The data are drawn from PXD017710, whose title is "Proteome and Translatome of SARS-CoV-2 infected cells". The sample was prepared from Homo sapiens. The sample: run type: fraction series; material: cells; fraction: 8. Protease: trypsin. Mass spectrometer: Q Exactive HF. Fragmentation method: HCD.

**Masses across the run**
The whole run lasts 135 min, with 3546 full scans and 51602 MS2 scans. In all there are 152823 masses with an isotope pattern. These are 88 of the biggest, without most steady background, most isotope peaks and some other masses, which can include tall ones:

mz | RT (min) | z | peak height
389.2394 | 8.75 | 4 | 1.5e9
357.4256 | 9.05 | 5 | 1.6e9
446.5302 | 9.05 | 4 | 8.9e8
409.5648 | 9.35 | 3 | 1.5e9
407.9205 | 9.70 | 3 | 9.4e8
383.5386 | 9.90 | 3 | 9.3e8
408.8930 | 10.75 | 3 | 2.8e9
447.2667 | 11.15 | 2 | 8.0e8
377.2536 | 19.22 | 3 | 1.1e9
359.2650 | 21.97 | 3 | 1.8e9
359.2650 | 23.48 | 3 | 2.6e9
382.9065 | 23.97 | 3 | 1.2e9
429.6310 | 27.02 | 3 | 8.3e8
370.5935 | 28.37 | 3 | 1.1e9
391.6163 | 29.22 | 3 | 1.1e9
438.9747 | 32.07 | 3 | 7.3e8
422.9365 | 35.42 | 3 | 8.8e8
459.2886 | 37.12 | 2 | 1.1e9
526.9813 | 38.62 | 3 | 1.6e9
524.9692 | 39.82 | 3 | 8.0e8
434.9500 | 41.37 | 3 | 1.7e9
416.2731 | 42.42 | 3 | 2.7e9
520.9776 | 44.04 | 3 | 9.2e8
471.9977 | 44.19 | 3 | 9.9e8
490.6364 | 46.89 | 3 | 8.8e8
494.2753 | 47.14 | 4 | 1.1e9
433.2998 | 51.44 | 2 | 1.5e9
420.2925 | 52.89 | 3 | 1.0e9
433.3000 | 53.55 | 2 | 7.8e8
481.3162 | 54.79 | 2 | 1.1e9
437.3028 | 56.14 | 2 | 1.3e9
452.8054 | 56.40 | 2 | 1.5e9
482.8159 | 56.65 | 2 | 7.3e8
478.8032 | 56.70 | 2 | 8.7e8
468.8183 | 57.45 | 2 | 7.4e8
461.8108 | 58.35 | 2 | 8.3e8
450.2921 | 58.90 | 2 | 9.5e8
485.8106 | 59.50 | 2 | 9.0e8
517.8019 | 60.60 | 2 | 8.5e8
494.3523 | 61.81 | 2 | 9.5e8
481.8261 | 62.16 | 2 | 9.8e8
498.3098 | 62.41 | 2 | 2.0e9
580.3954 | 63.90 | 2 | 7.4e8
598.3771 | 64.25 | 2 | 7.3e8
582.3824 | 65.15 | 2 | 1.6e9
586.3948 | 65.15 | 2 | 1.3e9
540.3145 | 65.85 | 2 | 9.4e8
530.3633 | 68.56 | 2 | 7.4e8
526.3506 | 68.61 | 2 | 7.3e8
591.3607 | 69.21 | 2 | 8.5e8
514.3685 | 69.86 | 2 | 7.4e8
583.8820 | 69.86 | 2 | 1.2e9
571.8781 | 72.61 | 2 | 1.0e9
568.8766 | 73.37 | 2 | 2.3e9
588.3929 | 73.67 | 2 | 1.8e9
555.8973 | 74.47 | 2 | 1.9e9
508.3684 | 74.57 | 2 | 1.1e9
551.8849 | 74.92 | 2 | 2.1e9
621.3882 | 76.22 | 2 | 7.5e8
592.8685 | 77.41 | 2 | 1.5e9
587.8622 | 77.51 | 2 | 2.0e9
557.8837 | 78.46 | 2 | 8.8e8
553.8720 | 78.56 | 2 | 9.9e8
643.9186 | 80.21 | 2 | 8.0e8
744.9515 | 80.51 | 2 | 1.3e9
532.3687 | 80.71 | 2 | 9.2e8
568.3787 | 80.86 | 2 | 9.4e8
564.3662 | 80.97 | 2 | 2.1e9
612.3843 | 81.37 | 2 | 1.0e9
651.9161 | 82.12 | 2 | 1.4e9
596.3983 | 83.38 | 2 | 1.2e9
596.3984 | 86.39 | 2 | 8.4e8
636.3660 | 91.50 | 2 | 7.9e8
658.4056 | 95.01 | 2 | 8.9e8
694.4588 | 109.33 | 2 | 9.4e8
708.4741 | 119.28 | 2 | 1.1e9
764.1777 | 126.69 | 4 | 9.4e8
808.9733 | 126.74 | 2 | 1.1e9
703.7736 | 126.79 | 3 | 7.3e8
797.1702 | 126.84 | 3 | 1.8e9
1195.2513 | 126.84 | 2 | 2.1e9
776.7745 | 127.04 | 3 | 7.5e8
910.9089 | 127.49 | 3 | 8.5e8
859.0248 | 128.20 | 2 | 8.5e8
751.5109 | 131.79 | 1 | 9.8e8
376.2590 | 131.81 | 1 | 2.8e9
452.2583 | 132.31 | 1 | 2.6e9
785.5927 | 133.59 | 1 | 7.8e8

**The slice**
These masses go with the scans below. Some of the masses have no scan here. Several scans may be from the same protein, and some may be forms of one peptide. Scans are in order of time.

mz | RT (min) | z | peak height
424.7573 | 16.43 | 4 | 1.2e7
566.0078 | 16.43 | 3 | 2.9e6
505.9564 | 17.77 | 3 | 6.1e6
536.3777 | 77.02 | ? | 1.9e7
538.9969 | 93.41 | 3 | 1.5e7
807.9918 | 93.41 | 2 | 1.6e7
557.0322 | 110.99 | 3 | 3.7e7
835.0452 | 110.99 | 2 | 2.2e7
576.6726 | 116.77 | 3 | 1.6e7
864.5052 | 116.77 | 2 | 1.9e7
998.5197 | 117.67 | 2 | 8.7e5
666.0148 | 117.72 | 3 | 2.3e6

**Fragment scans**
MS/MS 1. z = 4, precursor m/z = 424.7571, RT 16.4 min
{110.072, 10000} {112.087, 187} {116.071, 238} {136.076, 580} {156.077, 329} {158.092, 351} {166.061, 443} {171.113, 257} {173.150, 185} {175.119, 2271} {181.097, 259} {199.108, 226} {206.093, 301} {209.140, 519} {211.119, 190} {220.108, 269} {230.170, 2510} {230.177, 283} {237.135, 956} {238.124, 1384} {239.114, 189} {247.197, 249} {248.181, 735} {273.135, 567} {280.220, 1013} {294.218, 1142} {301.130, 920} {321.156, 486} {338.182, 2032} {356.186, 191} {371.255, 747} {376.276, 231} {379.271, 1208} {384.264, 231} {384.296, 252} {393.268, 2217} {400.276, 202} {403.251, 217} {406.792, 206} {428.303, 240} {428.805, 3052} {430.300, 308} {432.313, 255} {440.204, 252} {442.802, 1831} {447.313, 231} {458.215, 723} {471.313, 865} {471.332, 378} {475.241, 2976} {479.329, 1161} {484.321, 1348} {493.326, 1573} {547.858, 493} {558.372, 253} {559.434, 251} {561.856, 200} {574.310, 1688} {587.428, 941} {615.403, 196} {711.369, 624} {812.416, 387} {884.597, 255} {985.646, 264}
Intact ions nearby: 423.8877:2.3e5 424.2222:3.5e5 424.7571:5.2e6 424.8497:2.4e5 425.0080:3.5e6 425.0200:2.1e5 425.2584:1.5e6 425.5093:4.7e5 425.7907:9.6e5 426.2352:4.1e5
Ranked matches:
  [TMT6plex]-K[TMT6plex]PTVTHVHYR: 99%
Peaks accounted for: 110.072 is imm(H), 112.087 is imm(R-NH3), 136.076 is imm(Y), 158.092 is y1-NH3+, 171.113 is internal PT-CO, 175.119 is y1+, 181.097 is internal PT-H2O, 199.108 is internal PT, 209.140 is internal HV-CO, 211.119 is internal TH-CO, 230.170 is intact tag, 237.135 is internal HV, 238.124 is y3++, 239.114 is internal TH, 273.135 is internal HY-CO, 294.218 is b1++, 301.130 is internal HY, 321.156 is y2-NH3+, 338.182 is y2+, 356.186 is y5++, 384.264 is b3-H2O++, 393.268 is b3++, 442.802 is b4++, 458.215 is y3-NH3+, 475.241 is y3+, 484.321 is b5-H2O++, 493.326 is b5++, 559.434 is a1+, 561.856 is b6++, 574.310 is y4+, 587.428 is b1+, 711.369 is y5+, 812.416 is y6+, 884.597 is b4+, 985.646 is b5+

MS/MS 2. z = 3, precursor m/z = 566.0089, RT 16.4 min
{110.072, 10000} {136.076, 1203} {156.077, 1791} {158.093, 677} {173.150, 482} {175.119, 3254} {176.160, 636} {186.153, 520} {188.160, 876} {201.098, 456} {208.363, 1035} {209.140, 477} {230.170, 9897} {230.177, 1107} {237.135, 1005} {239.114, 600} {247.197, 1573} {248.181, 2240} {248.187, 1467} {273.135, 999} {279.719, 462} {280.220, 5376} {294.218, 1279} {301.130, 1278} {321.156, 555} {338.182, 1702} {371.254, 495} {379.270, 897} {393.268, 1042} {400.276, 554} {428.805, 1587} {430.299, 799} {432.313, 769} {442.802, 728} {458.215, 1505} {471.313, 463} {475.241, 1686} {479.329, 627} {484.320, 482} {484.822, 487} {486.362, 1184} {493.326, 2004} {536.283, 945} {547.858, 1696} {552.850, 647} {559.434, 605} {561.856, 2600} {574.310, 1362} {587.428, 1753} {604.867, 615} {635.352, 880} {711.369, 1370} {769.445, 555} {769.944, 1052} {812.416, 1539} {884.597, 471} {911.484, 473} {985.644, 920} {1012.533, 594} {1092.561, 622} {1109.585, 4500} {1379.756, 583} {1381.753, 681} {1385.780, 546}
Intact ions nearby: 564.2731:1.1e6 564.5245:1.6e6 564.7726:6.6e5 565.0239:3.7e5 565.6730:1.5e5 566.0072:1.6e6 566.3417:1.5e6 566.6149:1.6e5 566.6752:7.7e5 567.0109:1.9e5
The same neutral mass as scan 1, at another charge and at about the same time. The peaks in common include scan 1's b5++, b6++, y1+, y2+, y3+, y4+, y5+ and y6+.
Ranked matches:
  [TMT6plex]-K[TMT6plex]PTVTHVHYR: 99%
Peaks accounted for: 110.072 is imm(H), 136.076 is imm(Y), 158.093 is y1-NH3+, 175.119 is y1+, 209.140 is internal HV-CO, 230.170 is intact tag, 237.135 is internal HV, 239.114 is internal TH, 273.135 is internal HY-CO, 294.218 is b1++, 301.130 is internal HY, 321.156 is y2-NH3+, 338.182 is y2+, 393.268 is b3++, 442.802 is b4++, 458.215 is y3-NH3+, 475.241 is y3+, 484.320 is b5-H2O++, 484.822 is b5-H2O++ isotope, 493.326 is b5++, 536.283 is internal PTVTH, 552.850 is b6-H2O++, 559.434 is a1+, 561.856 is b6++, 574.310 is y4+, 587.428 is b1+, 635.352 is internal PTVTHV, 711.369 is y5+, 812.416 is y6+, 884.597 is b4+, 911.484 is y7+, 985.644 is b5+, 1012.533 is y8+, 1092.561 is y9-NH3+, 1109.585 is y9+

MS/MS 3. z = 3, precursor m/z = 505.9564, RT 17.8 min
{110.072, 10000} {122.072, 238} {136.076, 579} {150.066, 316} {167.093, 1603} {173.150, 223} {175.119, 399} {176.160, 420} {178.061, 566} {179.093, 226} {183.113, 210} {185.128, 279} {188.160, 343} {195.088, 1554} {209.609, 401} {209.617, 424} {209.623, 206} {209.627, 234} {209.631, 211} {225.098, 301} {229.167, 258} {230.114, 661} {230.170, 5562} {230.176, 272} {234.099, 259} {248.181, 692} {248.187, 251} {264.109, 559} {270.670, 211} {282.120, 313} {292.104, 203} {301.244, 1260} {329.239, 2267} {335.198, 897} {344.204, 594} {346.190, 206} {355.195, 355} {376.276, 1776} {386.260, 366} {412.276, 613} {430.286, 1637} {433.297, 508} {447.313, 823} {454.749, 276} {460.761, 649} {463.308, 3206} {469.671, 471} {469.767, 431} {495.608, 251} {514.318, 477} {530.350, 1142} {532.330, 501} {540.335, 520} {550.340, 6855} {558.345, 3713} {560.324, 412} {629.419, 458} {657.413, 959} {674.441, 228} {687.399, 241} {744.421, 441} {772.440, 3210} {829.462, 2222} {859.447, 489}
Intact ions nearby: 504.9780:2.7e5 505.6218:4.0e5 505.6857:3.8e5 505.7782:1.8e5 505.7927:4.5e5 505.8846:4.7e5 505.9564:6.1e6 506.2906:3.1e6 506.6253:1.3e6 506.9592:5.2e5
Ranked matches:
  [TMT6plex]-VTQVDGHSSK[TMT6plex]: 99%
Peaks accounted for: 110.072 is imm(H), 167.093 is internal GH-CO, 195.088 is internal GH, 225.098 is internal HS, 230.114 is internal TQ, 230.170 is intact tag, 264.109 is internal GHS-H2O, 282.120 is internal GHS, 301.244 is a1+, 329.239 is b1+, 335.198 is y4-H2O++, 344.204 is y4++, 376.276 is y1+, 412.276 is b2-H2O+, 430.286 is b2+, 463.308 is y2+, 530.350 is a3+, 532.330 is y3-H2O+, 540.335 is b3-H2O+, 550.340 is y3+, 558.345 is b3+, 629.419 is a4+, 657.413 is b4+, 687.399 is y4+, 744.421 is y5+, 772.440 is b5+, 829.462 is b6+, 859.447 is y6+

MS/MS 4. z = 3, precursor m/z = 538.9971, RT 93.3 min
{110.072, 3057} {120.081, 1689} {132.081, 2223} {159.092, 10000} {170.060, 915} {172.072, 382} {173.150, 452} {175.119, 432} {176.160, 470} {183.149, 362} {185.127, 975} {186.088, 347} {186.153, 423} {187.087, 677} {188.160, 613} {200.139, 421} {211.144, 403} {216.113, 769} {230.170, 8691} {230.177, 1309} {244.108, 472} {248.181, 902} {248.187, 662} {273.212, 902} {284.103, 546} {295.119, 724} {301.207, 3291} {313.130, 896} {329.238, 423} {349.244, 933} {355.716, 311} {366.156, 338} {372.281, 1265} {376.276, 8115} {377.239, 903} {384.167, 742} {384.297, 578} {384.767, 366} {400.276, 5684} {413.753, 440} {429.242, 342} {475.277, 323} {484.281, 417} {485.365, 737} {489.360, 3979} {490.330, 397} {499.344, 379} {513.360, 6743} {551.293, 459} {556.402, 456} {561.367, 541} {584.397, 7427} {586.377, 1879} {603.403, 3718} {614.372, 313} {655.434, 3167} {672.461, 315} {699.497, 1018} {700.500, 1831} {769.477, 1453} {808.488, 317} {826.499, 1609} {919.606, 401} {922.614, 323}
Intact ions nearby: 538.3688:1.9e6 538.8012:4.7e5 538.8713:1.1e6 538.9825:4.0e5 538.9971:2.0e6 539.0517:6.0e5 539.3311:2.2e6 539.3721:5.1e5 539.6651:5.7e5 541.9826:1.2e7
Ranked matches:
  [TMT6plex]-AVLAANGWNLK[TMT6plex]: 99%
Peaks accounted for: 159.092 is imm(W), 172.072 is internal NG, 185.127 is internal LA, 186.088 is internal AN, 216.113 is internal GW-CO, 230.170 is intact tag, 244.108 is internal GW, 273.212 is a1+, 301.207 is b1+, 372.281 is a2+, 376.276 is y1+, 400.276 is b2+, 485.365 is a3+, 489.360 is y2+, 513.360 is b3+, 556.402 is a4+, 584.397 is b4+, 586.377 is y3-NH3+, 603.403 is y3+, 655.434 is b5+, 769.477 is b6+, 808.488 is b7-H2O+, 826.499 is b7+

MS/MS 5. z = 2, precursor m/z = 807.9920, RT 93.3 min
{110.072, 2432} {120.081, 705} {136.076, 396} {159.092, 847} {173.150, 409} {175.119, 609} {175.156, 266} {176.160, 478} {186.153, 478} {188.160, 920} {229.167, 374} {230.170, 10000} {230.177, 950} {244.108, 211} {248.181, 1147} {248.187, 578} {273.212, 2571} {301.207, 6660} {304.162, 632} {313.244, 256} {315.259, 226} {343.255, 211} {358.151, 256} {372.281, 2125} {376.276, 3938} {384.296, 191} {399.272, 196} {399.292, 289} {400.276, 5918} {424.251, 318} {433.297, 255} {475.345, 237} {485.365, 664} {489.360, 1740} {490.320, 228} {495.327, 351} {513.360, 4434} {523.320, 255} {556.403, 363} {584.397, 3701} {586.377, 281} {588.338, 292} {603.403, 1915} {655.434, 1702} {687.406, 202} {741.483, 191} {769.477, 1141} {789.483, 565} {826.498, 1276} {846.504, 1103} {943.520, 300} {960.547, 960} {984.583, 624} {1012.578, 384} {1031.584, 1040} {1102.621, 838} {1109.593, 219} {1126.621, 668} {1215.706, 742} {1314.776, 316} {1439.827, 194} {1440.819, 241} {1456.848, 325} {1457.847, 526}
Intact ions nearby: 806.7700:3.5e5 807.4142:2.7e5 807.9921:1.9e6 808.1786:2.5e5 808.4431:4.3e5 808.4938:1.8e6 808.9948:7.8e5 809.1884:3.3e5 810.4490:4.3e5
Same neutral mass as scan 4, at another charge and at about the same time. The peaks in common include scan 4's b3+, b4+, b5+, b6+, b7+, y1+, y2+ and y3+.
Ranked matches:
  [TMT6plex]-AVLAANGWNLK[TMT6plex]: 99%
Peaks accounted for: 159.092 is imm(W), 230.170 is intact tag, 244.108 is internal GW, 273.212 is a1+, 301.207 is b1+, 358.151 is internal NGW, 372.281 is a2+, 376.276 is y1+, 400.276 is b2+, 485.365 is a3+, 489.360 is y2+, 513.360 is b3+, 556.403 is a4+, 584.397 is b4+, 586.377 is y3-NH3+, 603.403 is y3+, 655.434 is b5+, 741.483 is a6+, 769.477 is b6+, 789.483 is y4+, 826.498 is b7+, 846.504 is y5+, 943.520 is y6-NH3+, 960.547 is y6+, 984.583 is a8+, 1012.578 is b8+, 1031.584 is y7+, 1102.621 is y8+, 1109.593 is b9-NH3+, 1126.621 is b9+, 1215.706 is y9+, 1314.776 is y10+

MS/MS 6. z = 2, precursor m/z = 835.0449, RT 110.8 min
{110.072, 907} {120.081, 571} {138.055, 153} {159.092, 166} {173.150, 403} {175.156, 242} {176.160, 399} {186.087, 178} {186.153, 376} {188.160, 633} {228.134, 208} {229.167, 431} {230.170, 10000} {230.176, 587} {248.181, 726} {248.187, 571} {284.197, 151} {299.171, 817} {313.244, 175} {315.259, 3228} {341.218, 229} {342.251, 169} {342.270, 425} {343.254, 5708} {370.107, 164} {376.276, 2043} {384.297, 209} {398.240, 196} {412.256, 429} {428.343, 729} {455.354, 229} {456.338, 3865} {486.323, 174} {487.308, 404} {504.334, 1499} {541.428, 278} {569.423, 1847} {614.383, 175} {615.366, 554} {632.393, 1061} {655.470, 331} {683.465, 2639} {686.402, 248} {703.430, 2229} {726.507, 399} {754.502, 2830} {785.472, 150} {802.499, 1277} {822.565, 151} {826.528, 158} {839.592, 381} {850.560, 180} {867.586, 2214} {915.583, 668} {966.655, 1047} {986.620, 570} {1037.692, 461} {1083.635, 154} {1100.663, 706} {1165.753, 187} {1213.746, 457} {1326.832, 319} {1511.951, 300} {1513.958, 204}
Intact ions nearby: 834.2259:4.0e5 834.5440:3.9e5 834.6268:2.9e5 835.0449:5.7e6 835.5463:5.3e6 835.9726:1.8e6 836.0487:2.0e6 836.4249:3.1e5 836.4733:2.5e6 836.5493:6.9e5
Ranked matches:
  [TMT6plex]-IILNALVAQQK[TMT6plex]: 99%
Peaks accounted for: 186.087 is internal NA, 228.134 is internal LN, 230.170 is intact tag, 284.197 is internal ALV, 299.171 is internal LNA, 315.259 is a1+, 341.218 is internal ILN, 343.254 is b1+, 376.276 is y1+, 398.240 is internal NALV, 412.256 is internal ILNA, 428.343 is a2+, 456.338 is b2+, 486.323 is y2-H2O+, 487.308 is y2-NH3+, 504.334 is y2+, 541.428 is a3+, 569.423 is b3+, 614.383 is y3-H2O+, 615.366 is y3-NH3+, 632.393 is y3+, 655.470 is a4+, 683.465 is b4+, 686.402 is y4-NH3+, 703.430 is y4+, 726.507 is a5+, 754.502 is b5+, 785.472 is y5-NH3+, 802.499 is y5+, 826.528 is prec-NH3++, 839.592 is a6+, 850.560 is b6-NH3+, 867.586 is b6+, 915.583 is y6+, 966.655 is b7+, 986.620 is y7+, 1037.692 is b8+, 1083.635 is y8-NH3+, 1100.663 is y8+, 1165.753 is b9+, 1213.746 is y9+, 1326.832 is y10+

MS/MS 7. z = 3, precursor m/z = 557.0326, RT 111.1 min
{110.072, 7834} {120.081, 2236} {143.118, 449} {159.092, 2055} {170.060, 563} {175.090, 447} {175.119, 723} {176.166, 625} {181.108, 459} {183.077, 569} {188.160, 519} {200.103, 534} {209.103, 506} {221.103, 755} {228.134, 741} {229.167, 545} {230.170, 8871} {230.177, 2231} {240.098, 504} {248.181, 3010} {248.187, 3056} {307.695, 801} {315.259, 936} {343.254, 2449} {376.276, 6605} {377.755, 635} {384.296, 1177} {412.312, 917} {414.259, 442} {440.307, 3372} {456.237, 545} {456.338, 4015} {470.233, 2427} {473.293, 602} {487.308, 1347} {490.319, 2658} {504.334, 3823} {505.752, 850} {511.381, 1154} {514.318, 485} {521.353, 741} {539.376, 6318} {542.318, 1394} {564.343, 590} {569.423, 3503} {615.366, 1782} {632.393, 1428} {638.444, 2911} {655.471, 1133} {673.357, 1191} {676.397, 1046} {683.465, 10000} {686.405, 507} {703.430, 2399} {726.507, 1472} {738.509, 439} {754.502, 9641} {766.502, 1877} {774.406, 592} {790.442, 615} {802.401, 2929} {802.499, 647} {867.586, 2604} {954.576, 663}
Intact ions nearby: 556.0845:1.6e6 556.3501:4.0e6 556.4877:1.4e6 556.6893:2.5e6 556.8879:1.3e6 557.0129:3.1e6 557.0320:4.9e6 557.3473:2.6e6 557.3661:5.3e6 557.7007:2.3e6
The same neutral mass as scan 6, in a different charge state and at about the same time. The peaks in common include that scan's b4+, b5+, b6+, y1+, y2+, y3+, y4+ and y5+.
Ranked matches:
  [TMT6plex]-IILNALVAQQK[TMT6plex]: 99%
Peaks accounted for: 200.103 is internal AQ, 228.134 is internal LN, 230.170 is intact tag, 315.259 is a1+, 343.254 is b1+, 376.276 is y1+, 456.338 is b2+, 487.308 is y2-NH3+, 504.334 is y2+, 542.318 is y8-NH3++, 569.423 is b3+, 615.366 is y3-NH3+, 632.393 is y3+, 655.471 is a4+, 683.465 is b4+, 686.405 is y4-NH3+, 703.430 is y4+, 726.507 is a5+, 754.502 is b5+, 802.499 is y5+, 867.586 is b6+

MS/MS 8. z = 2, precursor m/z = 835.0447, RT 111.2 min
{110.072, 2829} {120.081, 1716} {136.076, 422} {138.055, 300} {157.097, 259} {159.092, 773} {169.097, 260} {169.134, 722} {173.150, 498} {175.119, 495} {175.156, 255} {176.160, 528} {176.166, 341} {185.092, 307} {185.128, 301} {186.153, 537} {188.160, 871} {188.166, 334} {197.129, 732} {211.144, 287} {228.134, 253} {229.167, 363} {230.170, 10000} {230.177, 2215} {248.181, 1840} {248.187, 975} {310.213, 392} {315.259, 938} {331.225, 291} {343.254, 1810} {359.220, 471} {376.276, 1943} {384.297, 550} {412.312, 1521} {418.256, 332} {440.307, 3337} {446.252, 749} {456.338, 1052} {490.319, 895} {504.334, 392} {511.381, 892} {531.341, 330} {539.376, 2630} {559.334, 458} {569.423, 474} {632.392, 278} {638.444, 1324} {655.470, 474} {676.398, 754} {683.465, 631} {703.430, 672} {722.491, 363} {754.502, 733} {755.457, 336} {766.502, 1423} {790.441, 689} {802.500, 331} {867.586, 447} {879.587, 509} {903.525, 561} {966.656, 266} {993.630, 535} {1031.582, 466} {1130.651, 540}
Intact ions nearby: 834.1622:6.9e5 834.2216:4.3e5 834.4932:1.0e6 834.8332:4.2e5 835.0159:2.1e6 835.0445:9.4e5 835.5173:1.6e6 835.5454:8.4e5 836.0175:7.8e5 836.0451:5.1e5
Same precursor as scan 6 and at about the same time. The peaks in common include scan 6's b5+, b6+, b7+, y1+, y2+, y3+, y4+ and y5+.
Ranked matches:
  [TMT6plex]-IILNALVAQQK[TMT6plex]: 99%
Peaks accounted for: 230.170 is intact tag, 315.259 is a1+, 343.254 is b1+, 376.276 is y1+, 456.338 is b2+, 504.334 is y2+, 569.423 is b3+, 632.392 is y3+, 655.470 is a4+, 683.465 is b4+, 703.430 is y4+, 754.502 is b5+, 802.500 is y5+, 867.586 is b6+, 966.656 is b7+

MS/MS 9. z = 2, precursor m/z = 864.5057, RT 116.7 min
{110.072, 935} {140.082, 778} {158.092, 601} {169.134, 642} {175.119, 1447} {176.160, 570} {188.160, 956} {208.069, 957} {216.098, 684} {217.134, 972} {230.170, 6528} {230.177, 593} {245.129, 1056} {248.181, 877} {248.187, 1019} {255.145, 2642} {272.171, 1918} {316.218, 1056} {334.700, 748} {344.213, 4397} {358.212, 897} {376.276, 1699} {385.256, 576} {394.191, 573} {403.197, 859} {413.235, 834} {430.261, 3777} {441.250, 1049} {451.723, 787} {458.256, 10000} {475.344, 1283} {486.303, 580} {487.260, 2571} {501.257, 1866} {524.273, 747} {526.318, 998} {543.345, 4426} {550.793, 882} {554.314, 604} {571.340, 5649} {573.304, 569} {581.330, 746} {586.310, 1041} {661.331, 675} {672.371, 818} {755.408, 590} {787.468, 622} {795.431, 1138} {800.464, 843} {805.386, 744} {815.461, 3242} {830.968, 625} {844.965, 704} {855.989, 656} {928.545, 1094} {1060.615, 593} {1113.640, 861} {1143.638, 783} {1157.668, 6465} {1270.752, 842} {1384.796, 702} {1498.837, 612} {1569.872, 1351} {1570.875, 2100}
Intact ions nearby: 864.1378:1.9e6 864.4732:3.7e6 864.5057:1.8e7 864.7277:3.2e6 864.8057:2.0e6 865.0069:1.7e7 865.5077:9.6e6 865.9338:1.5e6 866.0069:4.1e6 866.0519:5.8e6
Ranked matches:
  [TMT6plex]-NNLPFLTNVTLPR: 99%
Peaks accounted for: 158.092 is y1-NH3+, 175.119 is y1+, 216.098 is internal TN, 217.134 is internal PF-CO, 230.170 is intact tag, 245.129 is internal PF, 255.145 is y2-NH3+, 272.171 is y2+, 316.218 is a1+, 344.213 is b1+, 358.212 is internal LPF, 385.256 is y3+, 430.261 is a2+, 458.256 is b2+, 486.303 is y4+, 543.345 is a3+, 554.314 is b3-NH3+, 571.340 is b3+, 573.304 is internal PFLTN, 672.371 is internal PFLTNV, 787.468 is a5+, 800.464 is y7+, 815.461 is b5+, 855.989 is prec-NH3++, 928.545 is b6+, 1060.615 is y9+, 1143.638 is b8+, 1157.668 is y10+, 1270.752 is y11+, 1384.796 is y12+

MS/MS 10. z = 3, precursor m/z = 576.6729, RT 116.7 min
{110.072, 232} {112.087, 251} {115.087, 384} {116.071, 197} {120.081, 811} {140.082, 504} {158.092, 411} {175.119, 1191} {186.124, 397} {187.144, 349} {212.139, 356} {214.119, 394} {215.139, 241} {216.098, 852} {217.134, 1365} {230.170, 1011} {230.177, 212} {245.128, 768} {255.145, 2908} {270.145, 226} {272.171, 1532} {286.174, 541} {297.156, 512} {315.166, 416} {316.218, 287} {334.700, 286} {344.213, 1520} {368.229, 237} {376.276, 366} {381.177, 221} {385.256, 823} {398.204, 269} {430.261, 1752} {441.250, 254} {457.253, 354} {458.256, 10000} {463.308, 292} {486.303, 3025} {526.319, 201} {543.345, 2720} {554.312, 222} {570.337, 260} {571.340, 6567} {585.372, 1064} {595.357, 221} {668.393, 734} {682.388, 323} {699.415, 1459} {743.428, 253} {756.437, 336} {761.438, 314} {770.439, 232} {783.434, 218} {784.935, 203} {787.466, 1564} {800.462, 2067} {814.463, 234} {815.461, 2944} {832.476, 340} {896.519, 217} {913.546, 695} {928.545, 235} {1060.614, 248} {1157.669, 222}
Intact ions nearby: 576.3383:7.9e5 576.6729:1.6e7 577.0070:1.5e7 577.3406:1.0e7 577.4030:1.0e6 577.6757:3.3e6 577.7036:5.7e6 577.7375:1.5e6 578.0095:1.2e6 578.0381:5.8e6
The same neutral mass as scan 9, in a different charge state and at about the same time. Recurring here: that scan's b6+, y1+, y2+, y3+, y4+, y7+, y9+ and y10+.
Ranked matches:
  [TMT6plex]-NNLPFLTNVTLPR: 99%
Peaks accounted for: 112.087 is imm(R-NH3), 120.081 is imm(F), 158.092 is y1-NH3+, 175.119 is y1+, 186.124 is internal NV-CO, 187.144 is internal LT-CO, 214.119 is internal NV, 215.139 is internal LT, 216.098 is internal TN, 217.134 is internal PF-CO, 230.170 is intact tag, 245.128 is internal PF, 255.145 is y2-NH3+, 272.171 is y2+, 297.156 is internal TNV-H2O, 315.166 is internal TNV, 316.218 is a1+, 344.213 is b1+, 368.229 is y3-NH3+, 385.256 is y3+, 430.261 is a2+, 458.256 is b2+, 486.303 is y4+, 543.345 is a3+, 554.312 is b3-NH3+, 570.337 is y10-H2O++, 571.340 is b3+, 585.372 is y5+, 668.393 is b4+, 682.388 is y6-NH3+, 699.415 is y6+, 783.434 is y7-NH3+, 787.466 is a5+, 800.462 is y7+, 815.461 is b5+, 896.519 is y8-NH3+, 913.546 is y8+, 928.545 is b6+, 1060.614 is y9+, 1157.669 is y10+

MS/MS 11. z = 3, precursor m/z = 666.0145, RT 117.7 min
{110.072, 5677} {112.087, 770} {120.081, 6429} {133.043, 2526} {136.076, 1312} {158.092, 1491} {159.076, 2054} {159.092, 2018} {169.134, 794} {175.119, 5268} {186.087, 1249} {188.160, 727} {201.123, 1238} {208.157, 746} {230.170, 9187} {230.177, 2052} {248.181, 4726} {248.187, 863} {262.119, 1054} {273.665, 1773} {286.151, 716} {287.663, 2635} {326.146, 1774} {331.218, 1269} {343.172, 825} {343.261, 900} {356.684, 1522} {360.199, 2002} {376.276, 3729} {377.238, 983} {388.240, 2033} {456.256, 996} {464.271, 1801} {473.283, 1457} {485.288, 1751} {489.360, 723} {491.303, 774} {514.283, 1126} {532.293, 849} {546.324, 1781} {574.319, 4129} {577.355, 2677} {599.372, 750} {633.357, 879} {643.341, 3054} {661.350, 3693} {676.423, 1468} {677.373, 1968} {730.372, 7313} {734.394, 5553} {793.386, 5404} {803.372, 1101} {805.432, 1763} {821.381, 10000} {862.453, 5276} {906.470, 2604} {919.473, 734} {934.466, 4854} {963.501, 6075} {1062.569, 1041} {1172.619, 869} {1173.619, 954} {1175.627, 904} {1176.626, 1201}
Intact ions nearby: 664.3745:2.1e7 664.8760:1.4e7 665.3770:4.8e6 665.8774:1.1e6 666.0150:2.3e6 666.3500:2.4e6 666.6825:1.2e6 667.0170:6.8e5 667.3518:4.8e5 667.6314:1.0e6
Ranked matches:
  [TMT6plex]-TGWSC[Carbamidomethyl]LVTGAGGFLGQR: 99%
Peaks accounted for: 112.087 is imm(R-NH3), 120.081 is imm(F), 133.043 is imm(C(cam)), 158.092 is y1-NH3+, 159.076 is internal TG, 159.092 is imm(W), 175.119 is y1+, 186.087 is internal GQ, 201.123 is internal VT, 230.170 is intact tag, 262.119 is internal GGF, 286.151 is y2-NH3+, 331.218 is b1+, 343.172 is y3-NH3+, 360.199 is y3+, 388.240 is b2+, 456.256 is y4-NH3+, 473.283 is y4+, 546.324 is a3+, 574.319 is b3+, 633.357 is a4+, 643.341 is b4-H2O+, 661.350 is b4+, 677.373 is y6+, 734.394 is y7+, 793.386 is a5+, 803.372 is b5-H2O+, 805.432 is y8+, 821.381 is b5+, 862.453 is y9+, 906.470 is a6+, 934.466 is b6+, 963.501 is y10+, 1062.569 is y11+

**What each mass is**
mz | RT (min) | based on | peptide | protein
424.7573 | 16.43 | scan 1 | [TMT6plex]-K[TMT6plex]PTVTHVHYR | LPGAT1
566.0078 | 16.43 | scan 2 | [TMT6plex]-K[TMT6plex]PTVTHVHYR | LPGAT1
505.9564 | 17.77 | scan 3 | [TMT6plex]-VTQVDGHSSK[TMT6plex] | EEF1E1
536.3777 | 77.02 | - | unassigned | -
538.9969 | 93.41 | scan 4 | [TMT6plex]-AVLAANGWNLK[TMT6plex] | HSD3B1 (or a close relative)
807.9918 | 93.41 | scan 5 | [TMT6plex]-AVLAANGWNLK[TMT6plex] | HSD3B1 (or a close relative)
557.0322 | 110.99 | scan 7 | [TMT6plex]-IILNALVAQQK[TMT6plex] | LPGAT1
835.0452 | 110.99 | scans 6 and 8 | [TMT6plex]-IILNALVAQQK[TMT6plex] | LPGAT1
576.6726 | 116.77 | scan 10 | [TMT6plex]-NNLPFLTNVTLPR | LPGAT1
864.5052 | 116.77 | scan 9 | [TMT6plex]-NNLPFLTNVTLPR | LPGAT1
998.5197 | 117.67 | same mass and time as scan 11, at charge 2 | [TMT6plex]-TGWSC[Carbamidomethyl]LVTGAGGFLGQR | HSD3B1
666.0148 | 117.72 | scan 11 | [TMT6plex]-TGWSC[Carbamidomethyl]LVTGAGGFLGQR | HSD3B1

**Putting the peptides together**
- Scans 1, 2, 6, 7, 8, 9 and 10: 3 peptides of Acyl-CoA:lysophosphatidylglycerol acyltransferase 1 (LPGAT1, Q92604). These scans cover residues 202-214, 220-230 and 276-285 of its 370 residues.
- Scans 4, 5 and 11: 2 peptides of 3 beta-hydroxysteroid dehydrogenase/Delta 5-->4-isomerase type 1 (HSD3B1, P14060). These scans cover residues 2-18 and 165-175 of its 373 residues. 1 of the peptides could also come from a close relative.